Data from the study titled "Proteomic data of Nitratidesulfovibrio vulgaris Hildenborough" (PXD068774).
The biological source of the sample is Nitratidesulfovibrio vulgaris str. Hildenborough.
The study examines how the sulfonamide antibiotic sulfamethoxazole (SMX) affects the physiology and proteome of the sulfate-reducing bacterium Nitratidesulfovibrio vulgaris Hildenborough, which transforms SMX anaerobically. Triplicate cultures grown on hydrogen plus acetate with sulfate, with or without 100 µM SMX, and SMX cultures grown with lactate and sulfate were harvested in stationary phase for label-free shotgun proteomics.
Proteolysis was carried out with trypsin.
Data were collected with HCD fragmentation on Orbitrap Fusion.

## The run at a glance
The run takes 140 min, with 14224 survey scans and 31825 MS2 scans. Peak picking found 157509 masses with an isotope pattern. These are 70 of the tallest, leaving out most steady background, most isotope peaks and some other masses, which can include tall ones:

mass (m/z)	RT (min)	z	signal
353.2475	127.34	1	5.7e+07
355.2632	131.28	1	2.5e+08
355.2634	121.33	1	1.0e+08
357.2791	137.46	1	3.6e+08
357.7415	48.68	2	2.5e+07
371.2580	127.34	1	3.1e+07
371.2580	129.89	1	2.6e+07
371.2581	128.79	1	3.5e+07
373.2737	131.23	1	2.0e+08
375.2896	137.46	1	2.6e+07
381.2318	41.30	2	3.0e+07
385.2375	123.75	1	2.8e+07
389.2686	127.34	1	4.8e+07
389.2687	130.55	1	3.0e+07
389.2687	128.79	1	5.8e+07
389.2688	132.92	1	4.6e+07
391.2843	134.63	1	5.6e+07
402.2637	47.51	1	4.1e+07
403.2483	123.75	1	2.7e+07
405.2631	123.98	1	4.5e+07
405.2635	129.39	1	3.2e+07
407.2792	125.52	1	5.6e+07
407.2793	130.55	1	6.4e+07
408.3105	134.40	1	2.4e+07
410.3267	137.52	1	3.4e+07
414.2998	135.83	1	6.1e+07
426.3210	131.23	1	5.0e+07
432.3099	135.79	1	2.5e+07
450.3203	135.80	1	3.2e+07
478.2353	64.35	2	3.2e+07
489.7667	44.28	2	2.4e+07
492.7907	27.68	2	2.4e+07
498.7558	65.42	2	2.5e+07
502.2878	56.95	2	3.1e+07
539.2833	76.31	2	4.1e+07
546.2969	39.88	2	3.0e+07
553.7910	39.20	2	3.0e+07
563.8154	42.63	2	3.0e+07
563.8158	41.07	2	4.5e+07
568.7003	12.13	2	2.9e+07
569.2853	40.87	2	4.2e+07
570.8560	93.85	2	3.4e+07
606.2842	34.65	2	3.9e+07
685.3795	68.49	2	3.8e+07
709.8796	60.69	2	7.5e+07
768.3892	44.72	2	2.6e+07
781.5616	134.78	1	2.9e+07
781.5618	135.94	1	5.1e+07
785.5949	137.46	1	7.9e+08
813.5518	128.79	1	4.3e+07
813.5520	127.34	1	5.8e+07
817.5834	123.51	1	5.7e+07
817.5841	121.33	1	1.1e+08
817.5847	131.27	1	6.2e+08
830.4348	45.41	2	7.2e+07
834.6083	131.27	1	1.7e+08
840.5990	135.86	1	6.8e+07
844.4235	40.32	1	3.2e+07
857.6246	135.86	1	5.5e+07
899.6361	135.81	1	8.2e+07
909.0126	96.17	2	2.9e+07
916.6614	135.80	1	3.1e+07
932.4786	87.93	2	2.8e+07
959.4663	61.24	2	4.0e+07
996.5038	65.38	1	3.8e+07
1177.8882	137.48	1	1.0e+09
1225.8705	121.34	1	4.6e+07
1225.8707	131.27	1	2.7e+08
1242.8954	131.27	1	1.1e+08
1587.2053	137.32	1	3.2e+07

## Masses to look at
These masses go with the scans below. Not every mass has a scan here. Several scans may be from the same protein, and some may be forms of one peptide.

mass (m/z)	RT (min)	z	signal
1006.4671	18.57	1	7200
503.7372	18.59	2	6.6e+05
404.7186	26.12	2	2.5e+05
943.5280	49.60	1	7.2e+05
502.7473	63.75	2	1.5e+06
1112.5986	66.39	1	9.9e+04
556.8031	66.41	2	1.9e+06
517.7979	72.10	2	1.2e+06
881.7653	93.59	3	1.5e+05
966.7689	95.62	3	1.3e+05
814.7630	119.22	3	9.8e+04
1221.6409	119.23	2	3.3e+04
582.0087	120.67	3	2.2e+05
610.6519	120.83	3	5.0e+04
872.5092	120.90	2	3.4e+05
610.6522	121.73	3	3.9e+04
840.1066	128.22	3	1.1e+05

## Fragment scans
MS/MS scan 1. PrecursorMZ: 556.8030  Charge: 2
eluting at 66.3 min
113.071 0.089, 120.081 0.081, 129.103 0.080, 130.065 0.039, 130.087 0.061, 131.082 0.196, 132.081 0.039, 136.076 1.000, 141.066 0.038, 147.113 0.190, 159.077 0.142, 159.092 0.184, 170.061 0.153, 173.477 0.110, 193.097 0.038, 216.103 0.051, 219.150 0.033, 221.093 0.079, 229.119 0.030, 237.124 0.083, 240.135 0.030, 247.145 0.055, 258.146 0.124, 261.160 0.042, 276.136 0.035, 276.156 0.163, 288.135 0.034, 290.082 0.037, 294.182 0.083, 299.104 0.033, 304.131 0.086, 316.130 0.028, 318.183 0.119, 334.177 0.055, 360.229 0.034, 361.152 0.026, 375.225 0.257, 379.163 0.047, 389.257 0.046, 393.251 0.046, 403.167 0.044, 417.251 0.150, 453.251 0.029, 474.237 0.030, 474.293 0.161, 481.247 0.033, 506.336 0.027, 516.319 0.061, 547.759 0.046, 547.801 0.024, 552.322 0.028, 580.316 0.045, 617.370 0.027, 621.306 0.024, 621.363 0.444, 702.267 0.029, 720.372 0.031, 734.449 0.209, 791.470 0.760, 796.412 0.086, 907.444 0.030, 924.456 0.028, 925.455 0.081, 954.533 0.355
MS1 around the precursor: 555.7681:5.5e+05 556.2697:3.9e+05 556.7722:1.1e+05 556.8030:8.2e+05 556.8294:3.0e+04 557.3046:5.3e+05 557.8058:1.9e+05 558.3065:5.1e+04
Call: GTYGLFVVEK, very high
Protein: Electron transport complex protein RnfC, putative (DVU_2792, Q727R3)
Fragment assignments:
113.071 0.089 unknown, 120.081 0.081 imm. F, 129.103 0.080 y_1-H2O, 130.065 0.039 unknown, 130.087 0.061 y_1-NH3, 131.082 0.196 a_2, 132.081 0.039 unknown, 136.076 1.000 imm. Y, 141.066 0.038 b_2-H2O, 147.113 0.190 y_1, 159.077 0.142 b_2, 159.092 0.184 unknown, 170.061 0.153 unknown, 173.477 0.110 unknown, 193.097 0.038 internal YG-CO, 216.103 0.051 unknown, 219.150 0.033 internal FV-CO, 221.093 0.079 internal YG, 229.119 0.030 internal VE, 237.124 0.083 unknown, 240.135 0.030 unknown, 247.145 0.055 internal FV, 258.146 0.124 y_2-H2O, 261.160 0.042 internal LF, 276.136 0.035 unknown, 276.156 0.163 y_2, 288.135 0.034 unknown, 290.082 0.037 unknown, 294.182 0.083 unknown, 299.104 0.033 unknown, 304.131 0.086 b_3-H2O, 316.130 0.028 unknown, 318.183 0.119 internal GLF, 334.177 0.055 internal YGL, 360.229 0.034 internal LFV, 361.152 0.026 b_4-H2O, 375.225 0.257 y_3, 379.163 0.047 b_4, 389.257 0.046 unknown, 393.251 0.046 unknown, 403.167 0.044 unknown, 417.251 0.150 internal GLFV, 453.251 0.029 unknown, 474.237 0.030 b_5-H2O, 474.293 0.161 y_4, 481.247 0.033 internal YGLF, 506.336 0.027 unknown, 516.319 0.061 unknown, 547.759 0.046 unknown, 547.801 0.024 precursor-H2O²⁺, 552.322 0.028 unknown, 580.316 0.045 unknown, 617.370 0.027 unknown, 621.306 0.024 b_6-H2O, 621.363 0.444 y_5, 702.267 0.029 unknown, 720.372 0.031 b_7-H2O, 734.449 0.209 y_6, 791.470 0.760 y_7, 796.412 0.086 unknown, 907.444 0.030 unknown, 924.456 0.028 unknown, 925.455 0.081 unknown, 954.533 0.355 y_8

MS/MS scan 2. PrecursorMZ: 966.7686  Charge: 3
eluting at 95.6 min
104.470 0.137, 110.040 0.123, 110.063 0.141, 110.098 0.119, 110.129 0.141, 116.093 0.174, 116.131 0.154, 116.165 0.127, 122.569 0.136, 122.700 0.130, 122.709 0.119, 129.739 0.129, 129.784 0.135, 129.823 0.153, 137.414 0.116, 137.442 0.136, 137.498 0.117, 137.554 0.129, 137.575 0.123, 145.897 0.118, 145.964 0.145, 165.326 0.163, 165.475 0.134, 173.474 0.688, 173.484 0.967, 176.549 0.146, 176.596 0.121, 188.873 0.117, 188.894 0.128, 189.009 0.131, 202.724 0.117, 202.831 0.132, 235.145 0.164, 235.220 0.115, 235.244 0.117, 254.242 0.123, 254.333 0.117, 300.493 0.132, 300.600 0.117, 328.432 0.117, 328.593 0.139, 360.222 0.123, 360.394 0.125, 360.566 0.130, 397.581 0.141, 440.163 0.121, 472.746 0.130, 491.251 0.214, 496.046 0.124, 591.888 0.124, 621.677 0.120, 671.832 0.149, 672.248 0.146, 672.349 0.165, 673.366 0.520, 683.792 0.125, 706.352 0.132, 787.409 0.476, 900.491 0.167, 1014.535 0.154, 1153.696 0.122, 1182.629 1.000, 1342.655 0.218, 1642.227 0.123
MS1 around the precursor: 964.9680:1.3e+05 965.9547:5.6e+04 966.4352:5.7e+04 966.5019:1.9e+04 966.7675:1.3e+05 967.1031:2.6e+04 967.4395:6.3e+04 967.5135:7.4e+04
Call: GHNPC[Carbamidomethyl]ISC[Carbamidomethyl]GAC[Carbamidomethyl]ELVC[Carbamidomethyl]PANINPSNLSR isolated at M+1, high
Protein: Electron transport complex protein RnfC, putative (DVU_2792, Q727R3)
Fragment assignments:
104.470 0.137 unknown, 110.040 0.123 unknown, 110.063 0.141 unknown, 110.098 0.119 unknown, 110.129 0.141 unknown, 116.093 0.174 unknown, 116.131 0.154 unknown, 116.165 0.127 unknown, 122.569 0.136 unknown, 122.700 0.130 unknown, 122.709 0.119 unknown, 129.739 0.129 unknown, 129.784 0.135 unknown, 129.823 0.153 unknown, 137.414 0.116 unknown, 137.442 0.136 unknown, 137.498 0.117 unknown, 137.554 0.129 unknown, 137.575 0.123 unknown, 145.897 0.118 unknown, 145.964 0.145 unknown, 165.326 0.163 unknown, 165.475 0.134 unknown, 173.474 0.688 unknown, 173.484 0.967 unknown, 176.549 0.146 unknown, 176.596 0.121 unknown, 188.873 0.117 unknown, 188.894 0.128 unknown, 189.009 0.131 unknown, 202.724 0.117 unknown, 202.831 0.132 unknown, 235.145 0.164 unknown, 235.220 0.115 unknown, 235.244 0.117 unknown, 254.242 0.123 unknown, 254.333 0.117 unknown, 300.493 0.132 unknown, 300.600 0.117 unknown, 328.432 0.117 unknown, 328.593 0.139 unknown, 360.222 0.123 unknown, 360.394 0.125 unknown, 360.566 0.130 unknown, 397.581 0.141 unknown, 440.163 0.121 unknown, 472.746 0.130 unknown, 491.251 0.214 unknown, 496.046 0.124 unknown, 591.888 0.124 unknown, 621.677 0.120 unknown, 671.832 0.149 y_12²⁺, 672.248 0.146 b_12²⁺, 672.349 0.165 unknown, 673.366 0.520 y_6, 683.792 0.125 unknown, 706.352 0.132 unknown, 787.409 0.476 y_7, 900.491 0.167 y_8, 1014.535 0.154 y_9, 1153.696 0.122 unknown, 1182.629 1.000 y_11, 1342.655 0.218 y_12, 1642.227 0.123 unknown

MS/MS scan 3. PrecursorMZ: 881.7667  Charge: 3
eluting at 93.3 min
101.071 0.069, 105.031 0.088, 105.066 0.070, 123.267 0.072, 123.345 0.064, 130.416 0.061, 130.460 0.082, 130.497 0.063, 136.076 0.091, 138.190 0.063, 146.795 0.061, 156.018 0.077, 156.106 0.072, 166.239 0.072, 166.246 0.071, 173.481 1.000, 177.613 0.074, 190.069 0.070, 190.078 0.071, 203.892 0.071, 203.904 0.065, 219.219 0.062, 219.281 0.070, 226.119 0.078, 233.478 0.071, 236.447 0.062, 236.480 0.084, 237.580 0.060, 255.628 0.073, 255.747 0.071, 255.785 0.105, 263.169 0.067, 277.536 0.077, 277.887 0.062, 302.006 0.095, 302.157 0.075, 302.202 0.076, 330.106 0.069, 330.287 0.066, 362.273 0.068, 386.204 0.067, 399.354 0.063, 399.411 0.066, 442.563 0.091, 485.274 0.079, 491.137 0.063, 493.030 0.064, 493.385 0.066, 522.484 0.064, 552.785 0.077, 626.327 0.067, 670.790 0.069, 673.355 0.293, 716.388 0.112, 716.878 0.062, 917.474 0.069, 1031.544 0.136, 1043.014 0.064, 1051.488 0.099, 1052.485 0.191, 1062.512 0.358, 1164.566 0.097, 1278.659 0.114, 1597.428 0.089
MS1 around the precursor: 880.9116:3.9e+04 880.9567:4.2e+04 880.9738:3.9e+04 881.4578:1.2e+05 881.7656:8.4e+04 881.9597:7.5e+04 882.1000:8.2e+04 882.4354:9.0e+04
Call: GSQLVFDGITTAYVEPEYPNSIDK, low
Protein: Electron transport complex protein RnfC, putative (DVU_2792, Q727R3), if the peptide is right
Fragment assignments:
101.071 0.069 imm. Q, 105.031 0.088 unknown, 105.066 0.070 unknown, 123.267 0.072 unknown, 123.345 0.064 unknown, 130.416 0.061 unknown, 130.460 0.082 unknown, 130.497 0.063 unknown, 136.076 0.091 imm. Y, 138.190 0.063 unknown, 146.795 0.061 unknown, 156.018 0.077 unknown, 156.106 0.072 unknown, 166.239 0.072 unknown, 166.246 0.071 unknown, 173.481 1.000 unknown, 177.613 0.074 unknown, 190.069 0.070 unknown, 190.078 0.071 unknown, 203.892 0.071 unknown, 203.904 0.065 unknown, 219.219 0.062 unknown, 219.281 0.070 unknown, 226.119 0.078 unknown, 233.478 0.071 unknown, 236.447 0.062 unknown, 236.480 0.084 unknown, 237.580 0.060 unknown, 255.628 0.073 unknown, 255.747 0.071 unknown, 255.785 0.105 unknown, 263.169 0.067 unknown, 277.536 0.077 unknown, 277.887 0.062 unknown, 302.006 0.095 unknown, 302.157 0.075 unknown, 302.202 0.076 unknown, 330.106 0.069 unknown, 330.287 0.066 unknown, 362.273 0.068 unknown, 386.204 0.067 b_4, 399.354 0.063 unknown, 399.411 0.066 unknown, 442.563 0.091 unknown, 485.274 0.079 b_5, 491.137 0.063 unknown, 493.030 0.064 unknown, 493.385 0.066 unknown, 522.484 0.064 unknown, 552.785 0.077 unknown, 626.327 0.067 unknown, 670.790 0.069 unknown, 673.355 0.293 y_6, 716.388 0.112 unknown, 716.878 0.062 unknown, 917.474 0.069 b_9, 1031.544 0.136 unknown, 1043.014 0.064 unknown, 1051.488 0.099 unknown, 1052.485 0.191 unknown, 1062.512 0.358 y_9, 1164.566 0.097 unknown, 1278.659 0.114 unknown, 1597.428 0.089 unknown

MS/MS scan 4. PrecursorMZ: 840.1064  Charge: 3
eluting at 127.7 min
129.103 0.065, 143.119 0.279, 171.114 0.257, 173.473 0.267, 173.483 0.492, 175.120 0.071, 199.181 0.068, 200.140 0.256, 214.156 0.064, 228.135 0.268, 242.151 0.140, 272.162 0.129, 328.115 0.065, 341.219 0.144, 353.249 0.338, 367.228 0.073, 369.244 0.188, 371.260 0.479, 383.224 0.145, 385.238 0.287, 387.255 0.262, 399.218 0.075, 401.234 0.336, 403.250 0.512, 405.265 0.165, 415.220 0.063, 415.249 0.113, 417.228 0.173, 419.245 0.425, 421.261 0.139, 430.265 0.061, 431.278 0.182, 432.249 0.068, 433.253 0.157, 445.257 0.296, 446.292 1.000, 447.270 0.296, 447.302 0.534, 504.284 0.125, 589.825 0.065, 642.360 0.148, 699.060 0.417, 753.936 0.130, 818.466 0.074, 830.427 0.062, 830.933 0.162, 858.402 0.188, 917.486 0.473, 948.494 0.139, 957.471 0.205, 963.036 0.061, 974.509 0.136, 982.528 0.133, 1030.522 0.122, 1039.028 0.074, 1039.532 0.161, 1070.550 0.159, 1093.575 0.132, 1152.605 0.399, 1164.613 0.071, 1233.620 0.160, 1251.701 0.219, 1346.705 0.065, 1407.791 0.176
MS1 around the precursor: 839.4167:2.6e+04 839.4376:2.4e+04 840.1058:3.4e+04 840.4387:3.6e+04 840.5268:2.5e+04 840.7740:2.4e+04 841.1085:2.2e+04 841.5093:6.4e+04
Call: AVTGLENPDDVGVVGLHNIWSLGR, very high
Protein: Electron transport complex protein RnfC, putative (DVU_2792, Q727R3)
Fragment assignments:
129.103 0.065 unknown, 143.119 0.279 a_2, 171.114 0.257 b_2, 173.473 0.267 unknown, 173.483 0.492 unknown, 175.120 0.071 y_1, 199.181 0.068 unknown, 200.140 0.256 unknown, 214.156 0.064 unknown, 228.135 0.268 unknown, 242.151 0.140 unknown, 272.162 0.129 b_3, 328.115 0.065 internal PDD, 341.219 0.144 unknown, 353.249 0.338 unknown, 367.228 0.073 unknown, 369.244 0.188 unknown, 371.260 0.479 unknown, 383.224 0.145 unknown, 385.238 0.287 unknown, 387.255 0.262 unknown, 399.218 0.075 unknown, 401.234 0.336 unknown, 403.250 0.512 unknown, 405.265 0.165 unknown, 415.220 0.063 unknown, 415.249 0.113 unknown, 417.228 0.173 unknown, 419.245 0.425 unknown, 421.261 0.139 unknown, 430.265 0.061 unknown, 431.278 0.182 unknown, 432.249 0.068 unknown, 433.253 0.157 unknown, 445.257 0.296 unknown, 446.292 1.000 unknown, 447.270 0.296 unknown, 447.302 0.534 unknown, 504.284 0.125 unknown, 589.825 0.065 unknown, 642.360 0.148 unknown, 699.060 0.417 unknown, 753.936 0.130 y_14²⁺, 818.466 0.074 unknown, 830.427 0.062 unknown, 830.933 0.162 unknown, 858.402 0.188 unknown, 917.486 0.473 y_17²⁺, 948.494 0.139 unknown, 957.471 0.205 unknown, 963.036 0.061 unknown, 974.509 0.136 y_18²⁺, 982.528 0.133 y_8, 1030.522 0.122 y_19-NH3²⁺, 1039.028 0.074 y_19²⁺, 1039.532 0.161 y_19²⁺ iso1, 1070.550 0.159 unknown, 1093.575 0.132 unknown, 1152.605 0.399 unknown, 1164.613 0.071 unknown, 1233.620 0.160 unknown, 1251.701 0.219 y_11, 1346.705 0.065 unknown, 1407.791 0.176 y_13

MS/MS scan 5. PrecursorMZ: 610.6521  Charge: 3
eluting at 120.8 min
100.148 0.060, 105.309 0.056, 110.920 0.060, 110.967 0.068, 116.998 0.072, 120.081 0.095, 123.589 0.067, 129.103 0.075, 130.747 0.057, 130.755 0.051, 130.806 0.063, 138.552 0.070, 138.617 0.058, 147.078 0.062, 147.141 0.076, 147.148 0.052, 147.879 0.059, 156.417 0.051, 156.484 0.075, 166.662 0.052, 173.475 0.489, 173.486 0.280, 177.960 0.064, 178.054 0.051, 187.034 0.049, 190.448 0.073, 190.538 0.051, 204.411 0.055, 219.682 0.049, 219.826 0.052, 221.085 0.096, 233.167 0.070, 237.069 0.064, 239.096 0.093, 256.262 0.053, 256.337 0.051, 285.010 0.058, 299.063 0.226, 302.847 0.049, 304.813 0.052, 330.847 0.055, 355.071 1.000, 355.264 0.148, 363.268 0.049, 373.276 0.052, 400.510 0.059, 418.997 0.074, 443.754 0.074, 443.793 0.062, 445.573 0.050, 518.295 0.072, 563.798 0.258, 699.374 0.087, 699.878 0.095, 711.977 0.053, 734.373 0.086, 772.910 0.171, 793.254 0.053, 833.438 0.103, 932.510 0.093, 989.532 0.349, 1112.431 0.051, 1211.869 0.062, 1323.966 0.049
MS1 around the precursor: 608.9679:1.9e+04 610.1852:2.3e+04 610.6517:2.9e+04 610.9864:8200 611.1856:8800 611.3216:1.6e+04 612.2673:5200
Call: GDLFASIHGVVTDITER, very high
Protein: Electron transport complex protein RnfC, putative (DVU_2792, Q727R3)
Fragment assignments:
100.148 0.060 unknown, 105.309 0.056 unknown, 110.920 0.060 unknown, 110.967 0.068 unknown, 116.998 0.072 unknown, 120.081 0.095 imm. F, 123.589 0.067 unknown, 129.103 0.075 unknown, 130.747 0.057 unknown, 130.755 0.051 unknown, 130.806 0.063 unknown, 138.552 0.070 unknown, 138.617 0.058 unknown, 147.078 0.062 unknown, 147.141 0.076 unknown, 147.148 0.052 unknown, 147.879 0.059 unknown, 156.417 0.051 unknown, 156.484 0.075 unknown, 166.662 0.052 unknown, 173.475 0.489 unknown, 173.486 0.280 unknown, 177.960 0.064 unknown, 178.054 0.051 unknown, 187.034 0.049 unknown, 190.448 0.073 unknown, 190.538 0.051 unknown, 204.411 0.055 unknown, 219.682 0.049 unknown, 219.826 0.052 unknown, 221.085 0.096 unknown, 233.167 0.070 unknown, 237.069 0.064 unknown, 239.096 0.093 unknown, 256.262 0.053 unknown, 256.337 0.051 unknown, 285.010 0.058 unknown, 299.063 0.226 unknown, 302.847 0.049 unknown, 304.813 0.052 unknown, 330.847 0.055 unknown, 355.071 1.000 unknown, 355.264 0.148 unknown, 363.268 0.049 unknown, 373.276 0.052 unknown, 400.510 0.059 unknown, 418.997 0.074 unknown, 443.754 0.074 unknown, 443.793 0.062 unknown, 445.573 0.050 unknown, 518.295 0.072 y_4, 563.798 0.258 y_10²⁺, 699.374 0.087 y_13²⁺, 699.878 0.095 y_13²⁺ iso1, 711.977 0.053 unknown, 734.373 0.086 y_6, 772.910 0.171 y_14²⁺, 793.254 0.053 unknown, 833.438 0.103 y_7, 932.510 0.093 y_8, 989.532 0.349 y_9, 1112.431 0.051 unknown, 1211.869 0.062 unknown, 1323.966 0.049 unknown

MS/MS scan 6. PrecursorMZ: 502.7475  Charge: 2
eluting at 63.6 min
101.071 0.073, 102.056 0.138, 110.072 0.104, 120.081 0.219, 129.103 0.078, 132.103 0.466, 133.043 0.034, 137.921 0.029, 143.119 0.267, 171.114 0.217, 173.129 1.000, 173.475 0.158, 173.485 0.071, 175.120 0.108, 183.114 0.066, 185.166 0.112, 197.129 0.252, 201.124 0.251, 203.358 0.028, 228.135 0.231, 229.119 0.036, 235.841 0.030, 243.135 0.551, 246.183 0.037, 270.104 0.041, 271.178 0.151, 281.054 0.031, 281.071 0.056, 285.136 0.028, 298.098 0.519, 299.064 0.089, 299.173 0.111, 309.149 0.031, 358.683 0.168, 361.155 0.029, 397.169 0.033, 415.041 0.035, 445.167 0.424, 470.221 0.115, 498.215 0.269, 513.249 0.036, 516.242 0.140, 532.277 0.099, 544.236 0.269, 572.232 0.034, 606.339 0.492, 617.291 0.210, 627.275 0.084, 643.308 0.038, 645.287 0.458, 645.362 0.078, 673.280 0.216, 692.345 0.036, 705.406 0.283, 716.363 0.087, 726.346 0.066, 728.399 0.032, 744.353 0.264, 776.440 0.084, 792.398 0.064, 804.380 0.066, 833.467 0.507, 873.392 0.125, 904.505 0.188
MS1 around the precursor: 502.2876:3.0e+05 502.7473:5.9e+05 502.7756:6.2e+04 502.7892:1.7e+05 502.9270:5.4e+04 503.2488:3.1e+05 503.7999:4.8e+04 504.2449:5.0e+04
Call: TVC[Carbamidomethyl]HFVEL, very high
Protein: Electron transport complex protein RnfC, putative (DVU_2792, Q727R3)
Fragment assignments:
101.071 0.073 unknown, 102.056 0.138 imm. E, 110.072 0.104 imm. H, 120.081 0.219 imm. F, 129.103 0.078 unknown, 132.103 0.466 y_1, 133.043 0.034 imm. C(cam), 137.921 0.029 unknown, 143.119 0.267 unknown, 171.114 0.217 unknown, 173.129 1.000 a_2, 173.475 0.158 unknown, 173.485 0.071 unknown, 175.120 0.108 unknown, 183.114 0.066 b_2-H2O, 185.166 0.112 unknown, 197.129 0.252 unknown, 201.124 0.251 b_2, 203.358 0.028 unknown, 228.135 0.231 unknown, 229.119 0.036 unknown, 235.841 0.030 unknown, 243.135 0.551 y_2-H2O, 246.183 0.037 unknown, 270.104 0.041 unknown, 271.178 0.151 unknown, 281.054 0.031 unknown, 281.071 0.056 unknown, 285.136 0.028 unknown, 298.098 0.519 unknown, 299.064 0.089 unknown, 299.173 0.111 unknown, 309.149 0.031 unknown, 358.683 0.168 unknown, 361.155 0.029 b_3, 397.169 0.033 internal VC[Carbamidomethyl]H, 415.041 0.035 unknown, 445.167 0.424 internal C[Carbamidomethyl]HF, 470.221 0.115 a_4, 498.215 0.269 b_4, 513.249 0.036 internal HFVE, 516.242 0.140 unknown, 532.277 0.099 unknown, 544.236 0.269 internal VC[Carbamidomethyl]HF, 572.232 0.034 unknown, 606.339 0.492 unknown, 617.291 0.210 a_5, 627.275 0.084 b_5-H2O, 643.308 0.038 unknown, 645.287 0.458 b_5, 645.362 0.078 unknown, 673.280 0.216 unknown, 692.345 0.036 unknown, 705.406 0.283 unknown, 716.363 0.087 a_6, 726.346 0.066 b_6-H2O, 728.399 0.032 unknown, 744.353 0.264 b_6, 776.440 0.084 unknown, 792.398 0.064 unknown, 804.380 0.066 y_6, 833.467 0.507 unknown, 873.392 0.125 b_7, 904.505 0.188 unknown
Likely also present: VAGAVGFNLR (2+, m/z 502.29): 171.11 -> b_2; 175.12 -> y_1; 228.14 -> b_3; 299.17 -> b_4; 606.34 -> y_5; 705.41 -> y_6; 776.44 -> y_7; 833.47 -> y_8; 904.51 -> y_9

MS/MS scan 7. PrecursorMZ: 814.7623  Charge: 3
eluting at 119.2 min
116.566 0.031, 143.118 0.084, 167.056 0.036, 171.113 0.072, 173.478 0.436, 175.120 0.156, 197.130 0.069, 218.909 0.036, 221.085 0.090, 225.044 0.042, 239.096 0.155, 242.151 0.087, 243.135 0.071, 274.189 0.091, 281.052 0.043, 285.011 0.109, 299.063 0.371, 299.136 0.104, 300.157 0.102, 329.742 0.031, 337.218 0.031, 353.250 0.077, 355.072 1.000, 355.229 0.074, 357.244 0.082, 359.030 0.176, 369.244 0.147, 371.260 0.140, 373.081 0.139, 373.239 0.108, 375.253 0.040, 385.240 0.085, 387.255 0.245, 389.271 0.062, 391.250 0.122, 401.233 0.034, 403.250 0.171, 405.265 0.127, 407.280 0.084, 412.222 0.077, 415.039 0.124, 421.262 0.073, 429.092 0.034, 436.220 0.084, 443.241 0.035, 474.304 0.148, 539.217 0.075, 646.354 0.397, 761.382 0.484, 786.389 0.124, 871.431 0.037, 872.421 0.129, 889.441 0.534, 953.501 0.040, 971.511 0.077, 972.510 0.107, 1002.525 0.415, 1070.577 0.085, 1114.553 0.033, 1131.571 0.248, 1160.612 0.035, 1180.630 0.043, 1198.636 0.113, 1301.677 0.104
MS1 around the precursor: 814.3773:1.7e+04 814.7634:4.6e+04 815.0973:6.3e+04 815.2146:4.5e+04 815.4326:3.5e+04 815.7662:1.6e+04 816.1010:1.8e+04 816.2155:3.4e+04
Call: AGSTIGELLEVAGIELQDGDTVVR, very high
Protein: Electron transport complex protein RnfC, putative (DVU_2792, Q727R3)
Fragment assignments:
116.566 0.031 unknown, 143.118 0.084 unknown, 167.056 0.036 unknown, 171.113 0.072 unknown, 173.478 0.436 unknown, 175.120 0.156 y_1, 197.130 0.069 unknown, 218.909 0.036 unknown, 221.085 0.090 unknown, 225.044 0.042 unknown, 239.096 0.155 unknown, 242.151 0.087 internal AGI, 243.135 0.071 unknown, 274.189 0.091 y_2, 281.052 0.043 unknown, 285.011 0.109 unknown, 299.063 0.371 unknown, 299.136 0.104 b_4-H2O, 300.157 0.102 internal IGE, 329.742 0.031 unknown, 337.218 0.031 unknown, 353.250 0.077 unknown, 355.072 1.000 unknown, 355.229 0.074 unknown, 357.244 0.082 unknown, 359.030 0.176 unknown, 369.244 0.147 unknown, 371.260 0.140 unknown, 373.081 0.139 unknown, 373.239 0.108 unknown, 375.253 0.040 unknown, 385.240 0.085 unknown, 387.255 0.245 unknown, 389.271 0.062 unknown, 391.250 0.122 unknown, 401.233 0.034 unknown, 403.250 0.171 unknown, 405.265 0.127 unknown, 407.280 0.084 unknown, 412.222 0.077 b_5-H2O, 415.039 0.124 unknown, 421.262 0.073 unknown, 429.092 0.034 unknown, 436.220 0.084 y_8-H2O²⁺, 443.241 0.035 unknown, 474.304 0.148 y_4, 539.217 0.075 unknown, 646.354 0.397 y_6, 761.382 0.484 y_7, 786.389 0.124 unknown, 871.431 0.037 y_8-H2O, 872.421 0.129 y_8-NH3, 889.441 0.534 y_8, 953.501 0.040 b_10-H2O, 971.511 0.077 b_10, 972.510 0.107 unknown, 1002.525 0.415 y_9, 1070.577 0.085 b_11, 1114.553 0.033 unknown, 1131.571 0.248 y_10, 1160.612 0.035 unknown, 1180.630 0.043 b_13-H2O, 1198.636 0.113 b_13, 1301.677 0.104 y_12

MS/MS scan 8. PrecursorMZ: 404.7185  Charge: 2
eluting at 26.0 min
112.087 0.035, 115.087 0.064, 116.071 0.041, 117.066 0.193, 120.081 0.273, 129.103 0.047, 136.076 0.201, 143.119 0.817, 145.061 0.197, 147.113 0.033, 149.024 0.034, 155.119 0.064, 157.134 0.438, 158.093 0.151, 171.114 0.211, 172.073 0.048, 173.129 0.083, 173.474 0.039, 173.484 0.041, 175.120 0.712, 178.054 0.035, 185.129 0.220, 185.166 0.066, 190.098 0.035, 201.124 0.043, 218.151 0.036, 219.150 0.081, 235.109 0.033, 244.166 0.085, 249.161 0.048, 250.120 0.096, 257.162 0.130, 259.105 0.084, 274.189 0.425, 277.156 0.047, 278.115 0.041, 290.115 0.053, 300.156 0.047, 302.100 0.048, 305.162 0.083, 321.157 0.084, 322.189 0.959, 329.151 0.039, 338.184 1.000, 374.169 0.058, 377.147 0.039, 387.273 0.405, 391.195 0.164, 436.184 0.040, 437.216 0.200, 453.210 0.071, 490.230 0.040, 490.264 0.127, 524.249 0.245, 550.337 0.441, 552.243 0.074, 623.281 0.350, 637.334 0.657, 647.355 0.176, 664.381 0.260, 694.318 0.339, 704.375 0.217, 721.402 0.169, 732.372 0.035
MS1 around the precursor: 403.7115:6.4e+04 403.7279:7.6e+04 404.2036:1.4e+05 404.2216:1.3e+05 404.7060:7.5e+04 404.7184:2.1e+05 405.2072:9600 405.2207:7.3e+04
Call: SGNYIVR, very high
Protein: Electron transport complex protein RnfC, putative (DVU_2792, Q727R3)
Fragment assignments:
112.087 0.035 imm. R-NH3, 115.087 0.064 unknown, 116.071 0.041 unknown, 117.066 0.193 a_2, 120.081 0.273 unknown, 129.103 0.047 unknown, 136.076 0.201 imm. Y, 143.119 0.817 unknown, 145.061 0.197 b_2, 147.113 0.033 unknown, 149.024 0.034 unknown, 155.119 0.064 unknown, 157.134 0.438 unknown, 158.093 0.151 y_1-NH3, 171.114 0.211 unknown, 172.073 0.048 unknown, 173.129 0.083 unknown, 173.474 0.039 unknown, 173.484 0.041 unknown, 175.120 0.712 y_1, 178.054 0.035 unknown, 185.129 0.220 unknown, 185.166 0.066 unknown, 190.098 0.035 unknown, 201.124 0.043 unknown, 218.151 0.036 unknown, 219.150 0.081 unknown, 235.109 0.033 unknown, 244.166 0.085 unknown, 249.161 0.048 unknown, 250.120 0.096 unknown, 257.162 0.130 y_2-NH3, 259.105 0.084 b_3, 274.189 0.425 y_2, 277.156 0.047 unknown, 278.115 0.041 unknown, 290.115 0.053 unknown, 300.156 0.047 unknown, 302.100 0.048 unknown, 305.162 0.083 unknown, 321.157 0.084 unknown, 322.189 0.959 unknown, 329.151 0.039 unknown, 338.184 1.000 unknown, 374.169 0.058 unknown, 377.147 0.039 unknown, 387.273 0.405 y_3, 391.195 0.164 unknown, 436.184 0.040 unknown, 437.216 0.200 unknown, 453.210 0.071 unknown, 490.230 0.040 unknown, 490.264 0.127 unknown, 524.249 0.245 unknown, 550.337 0.441 y_4, 552.243 0.074 unknown, 623.281 0.350 unknown, 637.334 0.657 unknown, 647.355 0.176 y_5-NH3, 664.381 0.260 y_5, 694.318 0.339 unknown, 704.375 0.217 y_6-NH3, 721.402 0.169 y_6, 732.372 0.035 unknown
Likely also present: LAADDFR (2+, m/z 404.20): 185.13 -> b_2; 322.19 -> y_2; 437.22 -> y_3; 552.24 -> y_4; 623.28 -> y_5; 694.32 -> y_6

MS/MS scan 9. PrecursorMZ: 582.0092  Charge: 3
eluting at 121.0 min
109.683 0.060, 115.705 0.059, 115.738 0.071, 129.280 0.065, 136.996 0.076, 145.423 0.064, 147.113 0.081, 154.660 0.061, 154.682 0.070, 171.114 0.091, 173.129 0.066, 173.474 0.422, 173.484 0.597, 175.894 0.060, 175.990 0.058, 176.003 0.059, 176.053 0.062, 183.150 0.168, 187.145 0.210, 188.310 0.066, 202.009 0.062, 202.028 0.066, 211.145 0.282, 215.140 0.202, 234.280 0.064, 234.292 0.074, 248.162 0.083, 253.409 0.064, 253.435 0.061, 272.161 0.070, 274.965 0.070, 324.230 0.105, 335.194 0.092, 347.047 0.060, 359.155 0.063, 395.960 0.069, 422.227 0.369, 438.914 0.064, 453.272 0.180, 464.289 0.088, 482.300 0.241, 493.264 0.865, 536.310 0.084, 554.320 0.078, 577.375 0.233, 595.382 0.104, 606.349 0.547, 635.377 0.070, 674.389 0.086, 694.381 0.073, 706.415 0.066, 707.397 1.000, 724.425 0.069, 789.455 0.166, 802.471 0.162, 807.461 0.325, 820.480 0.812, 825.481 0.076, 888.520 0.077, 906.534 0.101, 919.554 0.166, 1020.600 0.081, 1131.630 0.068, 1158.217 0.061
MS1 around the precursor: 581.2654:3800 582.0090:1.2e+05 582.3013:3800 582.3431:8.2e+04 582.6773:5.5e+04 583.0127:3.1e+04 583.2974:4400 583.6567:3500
Call: LGTPLIETVLTIASSTK, very high
Protein: Electron transport complex protein RnfC, putative (DVU_2792, Q727R3)
Fragment assignments:
109.683 0.060 unknown, 115.705 0.059 unknown, 115.738 0.071 unknown, 129.280 0.065 unknown, 136.996 0.076 unknown, 145.423 0.064 unknown, 147.113 0.081 y_1, 154.660 0.061 unknown, 154.682 0.070 unknown, 171.114 0.091 b_2, 173.129 0.066 unknown, 173.474 0.422 unknown, 173.484 0.597 unknown, 175.894 0.060 unknown, 175.990 0.058 unknown, 176.003 0.059 unknown, 176.053 0.062 unknown, 183.150 0.168 internal PL-CO, 187.145 0.210 internal LT-CO, 188.310 0.066 unknown, 202.009 0.062 unknown, 202.028 0.066 unknown, 211.145 0.282 internal PL, 215.140 0.202 internal LT, 234.280 0.064 unknown, 234.292 0.074 unknown, 248.162 0.083 y_2, 253.409 0.064 unknown, 253.435 0.061 unknown, 272.161 0.070 b_3, 274.965 0.070 unknown, 324.230 0.105 internal PLI, 335.194 0.092 y_3, 347.047 0.060 unknown, 359.155 0.063 unknown, 395.960 0.069 unknown, 422.227 0.369 y_4, 438.914 0.064 unknown, 453.272 0.180 internal PLIE, 464.289 0.088 b_5-H2O, 482.300 0.241 b_5, 493.264 0.865 y_5, 536.310 0.084 unknown, 554.320 0.078 internal PLIET, 577.375 0.233 b_6-H2O, 595.382 0.104 b_6, 606.349 0.547 y_6, 635.377 0.070 unknown, 674.389 0.086 unknown, 694.381 0.073 unknown, 706.415 0.066 b_7-H2O, 707.397 1.000 y_7, 724.425 0.069 b_7, 789.455 0.166 unknown, 802.471 0.162 y_8-H2O, 807.461 0.325 b_8-H2O, 820.480 0.812 y_8, 825.481 0.076 b_8, 888.520 0.077 unknown, 906.534 0.101 b_9-H2O, 919.554 0.166 y_9, 1020.600 0.081 y_10, 1131.630 0.068 y_11-H2O, 1158.217 0.061 unknown

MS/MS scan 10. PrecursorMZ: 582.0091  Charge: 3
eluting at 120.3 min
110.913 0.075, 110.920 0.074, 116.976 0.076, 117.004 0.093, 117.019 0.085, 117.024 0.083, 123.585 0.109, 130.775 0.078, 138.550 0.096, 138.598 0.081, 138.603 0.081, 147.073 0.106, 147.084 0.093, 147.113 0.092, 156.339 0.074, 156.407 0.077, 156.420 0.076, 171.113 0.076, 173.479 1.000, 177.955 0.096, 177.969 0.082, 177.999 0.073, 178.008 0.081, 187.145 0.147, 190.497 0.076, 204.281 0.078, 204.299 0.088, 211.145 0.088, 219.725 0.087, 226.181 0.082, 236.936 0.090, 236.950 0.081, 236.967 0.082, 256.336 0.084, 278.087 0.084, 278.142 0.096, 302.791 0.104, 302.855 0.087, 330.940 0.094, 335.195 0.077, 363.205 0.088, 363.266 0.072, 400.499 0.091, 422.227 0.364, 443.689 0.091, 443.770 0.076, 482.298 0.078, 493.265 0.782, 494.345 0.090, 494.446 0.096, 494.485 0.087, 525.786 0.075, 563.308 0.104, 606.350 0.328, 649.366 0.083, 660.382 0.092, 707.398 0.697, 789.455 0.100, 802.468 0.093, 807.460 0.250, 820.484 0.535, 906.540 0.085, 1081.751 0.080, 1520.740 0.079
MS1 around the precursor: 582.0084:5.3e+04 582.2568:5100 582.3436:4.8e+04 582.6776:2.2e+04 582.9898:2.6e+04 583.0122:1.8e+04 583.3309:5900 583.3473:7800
The same precursor as scan 9. Shared peaks include that scan's b_5, y_1, y_3, y_4, y_5, y_6, y_7 and y_8.
Call: LGTPLIETVLTIASSTK, very high
Protein: Electron transport complex protein RnfC, putative (DVU_2792, Q727R3)
Fragment assignments:
110.913 0.075 unknown, 110.920 0.074 unknown, 116.976 0.076 unknown, 117.004 0.093 unknown, 117.019 0.085 unknown, 117.024 0.083 unknown, 123.585 0.109 unknown, 130.775 0.078 unknown, 138.550 0.096 unknown, 138.598 0.081 unknown, 138.603 0.081 unknown, 147.073 0.106 unknown, 147.084 0.093 unknown, 147.113 0.092 y_1, 156.339 0.074 unknown, 156.407 0.077 unknown, 156.420 0.076 unknown, 171.113 0.076 b_2, 173.479 1.000 unknown, 177.955 0.096 unknown, 177.969 0.082 unknown, 177.999 0.073 unknown, 178.008 0.081 unknown, 187.145 0.147 unknown, 190.497 0.076 unknown, 204.281 0.078 unknown, 204.299 0.088 unknown, 211.145 0.088 unknown, 219.725 0.087 unknown, 226.181 0.082 unknown, 236.936 0.090 unknown, 236.950 0.081 unknown, 236.967 0.082 unknown, 256.336 0.084 unknown, 278.087 0.084 unknown, 278.142 0.096 unknown, 302.791 0.104 unknown, 302.855 0.087 unknown, 330.940 0.094 unknown, 335.195 0.077 y_3, 363.205 0.088 unknown, 363.266 0.072 unknown, 400.499 0.091 unknown, 422.227 0.364 y_4, 443.689 0.091 unknown, 443.770 0.076 unknown, 482.298 0.078 b_5, 493.265 0.782 y_5, 494.345 0.090 unknown, 494.446 0.096 unknown, 494.485 0.087 unknown, 525.786 0.075 unknown, 563.308 0.104 unknown, 606.350 0.328 y_6, 649.366 0.083 unknown, 660.382 0.092 unknown, 707.398 0.697 y_7, 789.455 0.100 unknown, 802.468 0.093 y_8-H2O, 807.460 0.250 b_8-H2O, 820.484 0.535 y_8, 906.540 0.085 b_9-H2O, 1081.751 0.080 unknown, 1520.740 0.079 unknown

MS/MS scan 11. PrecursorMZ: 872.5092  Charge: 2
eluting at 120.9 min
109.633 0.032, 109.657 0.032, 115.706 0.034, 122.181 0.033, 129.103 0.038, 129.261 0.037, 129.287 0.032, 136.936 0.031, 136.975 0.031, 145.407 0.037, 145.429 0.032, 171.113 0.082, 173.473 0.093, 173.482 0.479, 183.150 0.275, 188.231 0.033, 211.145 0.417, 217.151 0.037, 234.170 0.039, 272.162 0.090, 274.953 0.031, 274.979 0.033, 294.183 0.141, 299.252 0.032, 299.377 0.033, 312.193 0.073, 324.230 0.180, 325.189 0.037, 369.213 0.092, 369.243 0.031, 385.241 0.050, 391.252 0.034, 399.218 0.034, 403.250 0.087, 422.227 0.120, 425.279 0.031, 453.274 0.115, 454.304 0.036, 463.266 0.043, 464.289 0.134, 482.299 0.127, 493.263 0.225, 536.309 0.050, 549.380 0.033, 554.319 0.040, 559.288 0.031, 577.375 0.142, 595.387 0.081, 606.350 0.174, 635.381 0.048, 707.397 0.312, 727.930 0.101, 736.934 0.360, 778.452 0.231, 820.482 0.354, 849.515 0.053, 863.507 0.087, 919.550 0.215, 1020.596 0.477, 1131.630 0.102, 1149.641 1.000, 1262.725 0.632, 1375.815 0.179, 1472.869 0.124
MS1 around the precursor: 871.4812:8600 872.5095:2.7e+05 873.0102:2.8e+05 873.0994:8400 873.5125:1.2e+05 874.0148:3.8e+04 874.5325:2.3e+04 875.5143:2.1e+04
The same neutral mass as scan 10, at another charge. Recurring here: scan 10's b_2, b_5, y_4, y_5, y_6, y_7 and y_8.
Call: LGTPLIETVLTIASSTK, very high
Protein: Electron transport complex protein RnfC, putative (DVU_2792, Q727R3)
Fragment assignments:
109.633 0.032 unknown, 109.657 0.032 unknown, 115.706 0.034 unknown, 122.181 0.033 unknown, 129.103 0.038 y_1-H2O, 129.261 0.037 unknown, 129.287 0.032 unknown, 136.936 0.031 unknown, 136.975 0.031 unknown, 145.407 0.037 unknown, 145.429 0.032 unknown, 171.113 0.082 b_2, 173.473 0.093 unknown, 173.482 0.479 unknown, 183.150 0.275 internal PL-CO, 188.231 0.033 unknown, 211.145 0.417 internal PL, 217.151 0.037 unknown, 234.170 0.039 unknown, 272.162 0.090 b_3, 274.953 0.031 unknown, 274.979 0.033 unknown, 294.183 0.141 internal TPL-H2O, 299.252 0.032 unknown, 299.377 0.033 unknown, 312.193 0.073 internal TPL, 324.230 0.180 internal PLI, 325.189 0.037 unknown, 369.213 0.092 b_4, 369.243 0.031 unknown, 385.241 0.050 unknown, 391.252 0.034 unknown, 399.218 0.034 unknown, 403.250 0.087 unknown, 422.227 0.120 y_4, 425.279 0.031 internal TPLI, 453.274 0.115 internal PLIE, 454.304 0.036 a_5, 463.266 0.043 unknown, 464.289 0.134 b_5-H2O, 482.299 0.127 b_5, 493.263 0.225 y_5, 536.309 0.050 unknown, 549.380 0.033 unknown, 554.319 0.040 internal PLIET, 559.288 0.031 unknown, 577.375 0.142 b_6-H2O, 595.387 0.081 b_6, 606.350 0.174 y_6, 635.381 0.048 unknown, 707.397 0.312 y_7, 727.930 0.101 y_14-H2O²⁺, 736.934 0.360 y_14²⁺, 778.452 0.231 y_15-H2O²⁺, 820.482 0.354 y_8, 849.515 0.053 unknown, 863.507 0.087 precursor-H2O²⁺, 919.550 0.215 y_9, 1020.596 0.477 y_10, 1131.630 0.102 y_11-H2O, 1149.641 1.000 y_11, 1262.725 0.632 y_12, 1375.815 0.179 y_13, 1472.869 0.124 y_14

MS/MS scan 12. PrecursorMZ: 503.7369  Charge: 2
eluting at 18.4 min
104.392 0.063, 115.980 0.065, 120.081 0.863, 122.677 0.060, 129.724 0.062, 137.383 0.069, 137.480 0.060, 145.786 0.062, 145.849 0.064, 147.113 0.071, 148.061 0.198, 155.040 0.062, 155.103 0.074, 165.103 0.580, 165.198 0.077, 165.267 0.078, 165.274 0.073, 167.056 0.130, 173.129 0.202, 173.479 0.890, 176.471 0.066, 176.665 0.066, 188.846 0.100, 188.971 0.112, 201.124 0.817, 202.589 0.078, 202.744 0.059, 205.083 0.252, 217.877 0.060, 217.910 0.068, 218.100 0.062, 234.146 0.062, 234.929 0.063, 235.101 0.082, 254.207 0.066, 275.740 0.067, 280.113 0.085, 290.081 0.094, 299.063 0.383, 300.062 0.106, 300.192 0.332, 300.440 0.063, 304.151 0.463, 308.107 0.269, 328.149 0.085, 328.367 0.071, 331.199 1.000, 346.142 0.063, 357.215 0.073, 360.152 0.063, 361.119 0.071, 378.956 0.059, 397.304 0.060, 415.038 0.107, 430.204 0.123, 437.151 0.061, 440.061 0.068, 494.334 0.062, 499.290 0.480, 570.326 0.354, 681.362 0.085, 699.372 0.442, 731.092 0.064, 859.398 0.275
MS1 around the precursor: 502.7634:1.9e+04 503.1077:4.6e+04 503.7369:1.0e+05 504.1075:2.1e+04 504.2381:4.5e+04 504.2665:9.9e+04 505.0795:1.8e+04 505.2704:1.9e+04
Call: FC[Carbamidomethyl]EAPAPSK, very high
Protein: Electron transport complex protein RnfC, putative (DVU_2792, Q727R3)
Fragment assignments:
104.392 0.063 unknown, 115.980 0.065 unknown, 120.081 0.863 imm. F, 122.677 0.060 unknown, 129.724 0.062 unknown, 137.383 0.069 unknown, 137.480 0.060 unknown, 145.786 0.062 unknown, 145.849 0.064 unknown, 147.113 0.071 y_1, 148.061 0.198 unknown, 155.040 0.062 unknown, 155.103 0.074 unknown, 165.103 0.580 unknown, 165.198 0.077 unknown, 165.267 0.078 unknown, 165.274 0.073 unknown, 167.056 0.130 unknown, 173.129 0.202 unknown, 173.479 0.890 unknown, 176.471 0.066 unknown, 176.665 0.066 unknown, 188.846 0.100 unknown, 188.971 0.112 unknown, 201.124 0.817 unknown, 202.589 0.078 unknown, 202.744 0.059 unknown, 205.083 0.252 unknown, 217.877 0.060 unknown, 217.910 0.068 unknown, 218.100 0.062 unknown, 234.146 0.062 y_2, 234.929 0.063 unknown, 235.101 0.082 unknown, 254.207 0.066 unknown, 275.740 0.067 unknown, 280.113 0.085 a_2, 290.081 0.094 unknown, 299.063 0.383 unknown, 300.062 0.106 unknown, 300.192 0.332 unknown, 300.440 0.063 unknown, 304.151 0.463 unknown, 308.107 0.269 b_2, 328.149 0.085 unknown, 328.367 0.071 unknown, 331.199 1.000 y_3, 346.142 0.063 unknown, 357.215 0.073 unknown, 360.152 0.063 unknown, 361.119 0.071 internal C[Carbamidomethyl]EA, 378.956 0.059 unknown, 397.304 0.060 unknown, 415.038 0.107 unknown, 430.204 0.123 y_8²⁺, 437.151 0.061 b_3, 440.061 0.068 unknown, 494.334 0.062 unknown, 499.290 0.480 y_5, 570.326 0.354 y_6, 681.362 0.085 y_7-H2O, 699.372 0.442 y_7, 731.092 0.064 unknown, 859.398 0.275 y_8

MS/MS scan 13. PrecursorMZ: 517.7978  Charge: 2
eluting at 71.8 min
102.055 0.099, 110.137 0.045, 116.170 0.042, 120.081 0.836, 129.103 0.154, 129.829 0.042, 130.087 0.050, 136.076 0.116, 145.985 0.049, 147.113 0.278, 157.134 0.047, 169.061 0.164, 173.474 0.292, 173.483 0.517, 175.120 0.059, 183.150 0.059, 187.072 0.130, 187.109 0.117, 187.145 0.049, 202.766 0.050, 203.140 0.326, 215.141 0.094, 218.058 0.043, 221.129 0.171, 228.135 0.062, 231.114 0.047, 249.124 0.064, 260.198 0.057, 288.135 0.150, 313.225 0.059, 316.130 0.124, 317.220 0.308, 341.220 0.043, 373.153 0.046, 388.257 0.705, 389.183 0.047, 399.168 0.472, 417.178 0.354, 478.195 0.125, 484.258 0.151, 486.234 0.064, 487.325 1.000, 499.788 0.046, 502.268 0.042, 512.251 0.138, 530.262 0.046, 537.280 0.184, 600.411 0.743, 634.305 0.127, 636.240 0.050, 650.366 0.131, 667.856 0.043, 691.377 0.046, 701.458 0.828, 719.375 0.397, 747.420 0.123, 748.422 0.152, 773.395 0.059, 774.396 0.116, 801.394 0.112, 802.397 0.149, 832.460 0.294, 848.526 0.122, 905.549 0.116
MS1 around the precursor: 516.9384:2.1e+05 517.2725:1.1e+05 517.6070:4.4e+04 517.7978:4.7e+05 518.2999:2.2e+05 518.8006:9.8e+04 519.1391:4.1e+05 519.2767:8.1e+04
Call: EGFTLVAGLK, very high
Protein: Electron transport complex protein RnfC, putative (DVU_2792, Q727R3)
Fragment assignments:
102.055 0.099 a_1, 110.137 0.045 unknown, 116.170 0.042 unknown, 120.081 0.836 imm. F, 129.103 0.154 y_1-H2O, 129.829 0.042 unknown, 130.087 0.050 y_1-NH3, 136.076 0.116 unknown, 145.985 0.049 unknown, 147.113 0.278 y_1, 157.134 0.047 unknown, 169.061 0.164 b_2-H2O, 173.474 0.292 unknown, 173.483 0.517 unknown, 175.120 0.059 unknown, 183.150 0.059 unknown, 187.072 0.130 b_2, 187.109 0.117 unknown, 187.145 0.049 internal TL-CO, 202.766 0.050 unknown, 203.140 0.326 unknown, 215.141 0.094 internal TL, 218.058 0.043 unknown, 221.129 0.171 internal FT-CO, 228.135 0.062 internal VAG, 231.114 0.047 internal FT-H2O, 249.124 0.064 internal FT, 260.198 0.057 y_2, 288.135 0.150 unknown, 313.225 0.059 unknown, 316.130 0.124 b_3-H2O, 317.220 0.308 y_3, 341.220 0.043 internal LVAG, 373.153 0.046 unknown, 388.257 0.705 y_4, 389.183 0.047 unknown, 399.168 0.472 unknown, 417.178 0.354 b_4-H2O, 478.195 0.125 unknown, 484.258 0.151 unknown, 486.234 0.064 unknown, 487.325 1.000 y_5, 499.788 0.046 unknown, 502.268 0.042 unknown, 512.251 0.138 unknown, 530.262 0.046 b_5-H2O, 537.280 0.184 unknown, 600.411 0.743 y_6, 634.305 0.127 unknown, 636.240 0.050 unknown, 650.366 0.131 unknown, 667.856 0.043 unknown, 691.377 0.046 unknown, 701.458 0.828 y_7, 719.375 0.397 unknown, 747.420 0.123 unknown, 748.422 0.152 unknown, 773.395 0.059 unknown, 774.396 0.116 unknown, 801.394 0.112 unknown, 802.397 0.149 unknown, 832.460 0.294 unknown, 848.526 0.122 y_8, 905.549 0.116 y_9
Likely also present: DVDRFPAPLQAYR (3+, m/z 516.60): 175.12 -> y_1; 486.23 -> b_4; 537.28 -> y_4; 650.37 -> y_5; 747.42 -> y_6; 801.39 -> b_7

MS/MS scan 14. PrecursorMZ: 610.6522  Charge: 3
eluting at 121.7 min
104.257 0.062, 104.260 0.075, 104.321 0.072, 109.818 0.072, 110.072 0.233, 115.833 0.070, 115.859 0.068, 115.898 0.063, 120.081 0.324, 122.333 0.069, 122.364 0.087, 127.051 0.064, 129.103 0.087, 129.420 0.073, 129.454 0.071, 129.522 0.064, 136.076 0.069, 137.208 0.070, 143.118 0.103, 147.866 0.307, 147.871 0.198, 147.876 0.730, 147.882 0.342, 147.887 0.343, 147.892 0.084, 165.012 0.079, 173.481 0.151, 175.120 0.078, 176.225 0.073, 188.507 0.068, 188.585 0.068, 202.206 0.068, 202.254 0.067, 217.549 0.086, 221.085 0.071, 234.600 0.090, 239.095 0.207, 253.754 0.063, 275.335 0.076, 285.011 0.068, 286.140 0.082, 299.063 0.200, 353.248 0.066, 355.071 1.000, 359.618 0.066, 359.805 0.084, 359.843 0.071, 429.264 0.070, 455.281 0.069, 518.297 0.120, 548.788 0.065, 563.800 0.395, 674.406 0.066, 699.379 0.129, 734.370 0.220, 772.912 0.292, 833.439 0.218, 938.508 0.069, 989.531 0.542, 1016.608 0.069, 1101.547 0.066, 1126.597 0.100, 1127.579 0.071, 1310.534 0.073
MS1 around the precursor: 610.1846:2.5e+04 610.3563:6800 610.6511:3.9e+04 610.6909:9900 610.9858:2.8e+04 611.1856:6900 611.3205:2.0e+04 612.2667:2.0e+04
The same precursor as scan 5. Recurring here: scan 5's y_4, y_6, y_7, y_9, y_10²⁺, y_13²⁺ and y_14²⁺.
Call: GDLFASIHGVVTDITER, very high
Protein: Electron transport complex protein RnfC, putative (DVU_2792, Q727R3)
Fragment assignments:
104.257 0.062 unknown, 104.260 0.075 unknown, 104.321 0.072 unknown, 109.818 0.072 unknown, 110.072 0.233 imm. H, 115.833 0.070 unknown, 115.859 0.068 unknown, 115.898 0.063 unknown, 120.081 0.324 imm. F, 122.333 0.069 unknown, 122.364 0.087 unknown, 127.051 0.064 unknown, 129.103 0.087 unknown, 129.420 0.073 unknown, 129.454 0.071 unknown, 129.522 0.064 unknown, 136.076 0.069 unknown, 137.208 0.070 unknown, 143.118 0.103 unknown, 147.866 0.307 unknown, 147.871 0.198 unknown, 147.876 0.730 unknown, 147.882 0.342 unknown, 147.887 0.343 unknown, 147.892 0.084 unknown, 165.012 0.079 unknown, 173.481 0.151 unknown, 175.120 0.078 y_1, 176.225 0.073 unknown, 188.507 0.068 unknown, 188.585 0.068 unknown, 202.206 0.068 unknown, 202.254 0.067 unknown, 217.549 0.086 unknown, 221.085 0.071 unknown, 234.600 0.090 unknown, 239.095 0.207 unknown, 253.754 0.063 unknown, 275.335 0.076 unknown, 285.011 0.068 unknown, 286.140 0.082 b_3, 299.063 0.200 unknown, 353.248 0.066 unknown, 355.071 1.000 unknown, 359.618 0.066 unknown, 359.805 0.084 unknown, 359.843 0.071 unknown, 429.264 0.070 unknown, 455.281 0.069 unknown, 518.297 0.120 y_4, 548.788 0.065 b_11²⁺, 563.800 0.395 y_10²⁺, 674.406 0.066 unknown, 699.379 0.129 y_13²⁺, 734.370 0.220 y_6, 772.912 0.292 y_14²⁺, 833.439 0.218 y_7, 938.508 0.069 unknown, 989.531 0.542 y_9, 1016.608 0.069 unknown, 1101.547 0.066 unknown, 1126.597 0.100 y_10, 1127.579 0.071 unknown, 1310.534 0.073 unknown

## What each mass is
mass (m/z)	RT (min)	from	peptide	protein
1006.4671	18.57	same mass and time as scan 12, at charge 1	FC[Carbamidomethyl]EAPAPSK	Electron transport complex protein RnfC, putative (Q727R3)
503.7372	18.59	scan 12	FC[Carbamidomethyl]EAPAPSK	Electron transport complex protein RnfC, putative (Q727R3)
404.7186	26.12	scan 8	SGNYIVR	Electron transport complex protein RnfC, putative (Q727R3)
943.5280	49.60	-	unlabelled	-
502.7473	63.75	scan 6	TVC[Carbamidomethyl]HFVEL	Electron transport complex protein RnfC, putative (Q727R3)
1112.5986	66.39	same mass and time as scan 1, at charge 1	GTYGLFVVEK	Electron transport complex protein RnfC, putative (Q727R3)
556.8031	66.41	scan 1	GTYGLFVVEK	Electron transport complex protein RnfC, putative (Q727R3)
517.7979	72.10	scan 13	EGFTLVAGLK	Electron transport complex protein RnfC, putative (Q727R3)
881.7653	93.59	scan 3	GSQLVFDGITTAYVEPEYPNSIDK (uncertain)	Electron transport complex protein RnfC, putative (Q727R3), if the peptide is right
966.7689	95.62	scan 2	GHNPC[Carbamidomethyl]ISC[Carbamidomethyl]GAC[Carbamidomethyl]ELVC[Carbamidomethyl]PANINPSNLSR isolated at M+1	Electron transport complex protein RnfC, putative (Q727R3)
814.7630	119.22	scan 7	AGSTIGELLEVAGIELQDGDTVVR	Electron transport complex protein RnfC, putative (Q727R3)
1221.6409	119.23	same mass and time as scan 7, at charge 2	AGSTIGELLEVAGIELQDGDTVVR	Electron transport complex protein RnfC, putative (Q727R3)
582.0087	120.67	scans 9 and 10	LGTPLIETVLTIASSTK	Electron transport complex protein RnfC, putative (Q727R3)
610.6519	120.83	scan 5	GDLFASIHGVVTDITER	Electron transport complex protein RnfC, putative (Q727R3)
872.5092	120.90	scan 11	LGTPLIETVLTIASSTK	Electron transport complex protein RnfC, putative (Q727R3)
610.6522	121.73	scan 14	GDLFASIHGVVTDITER	Electron transport complex protein RnfC, putative (Q727R3)
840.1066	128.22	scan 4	AVTGLENPDDVGVVGLHNIWSLGR	Electron transport complex protein RnfC, putative (Q727R3)

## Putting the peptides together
- Scans 1, 2, 4, 5, 6, 7, 8, 9, 10, 11, 12, 13 and 14: 10 peptides of Electron transport complex protein RnfC, putative (DVU_2792, Q727R3). These scans cover residues 23-31, 37-46, 66-82, 210-233, 237-284, 303-312, 320-345 and 394-401 of its 401 residues. Scan 3 may belong here too.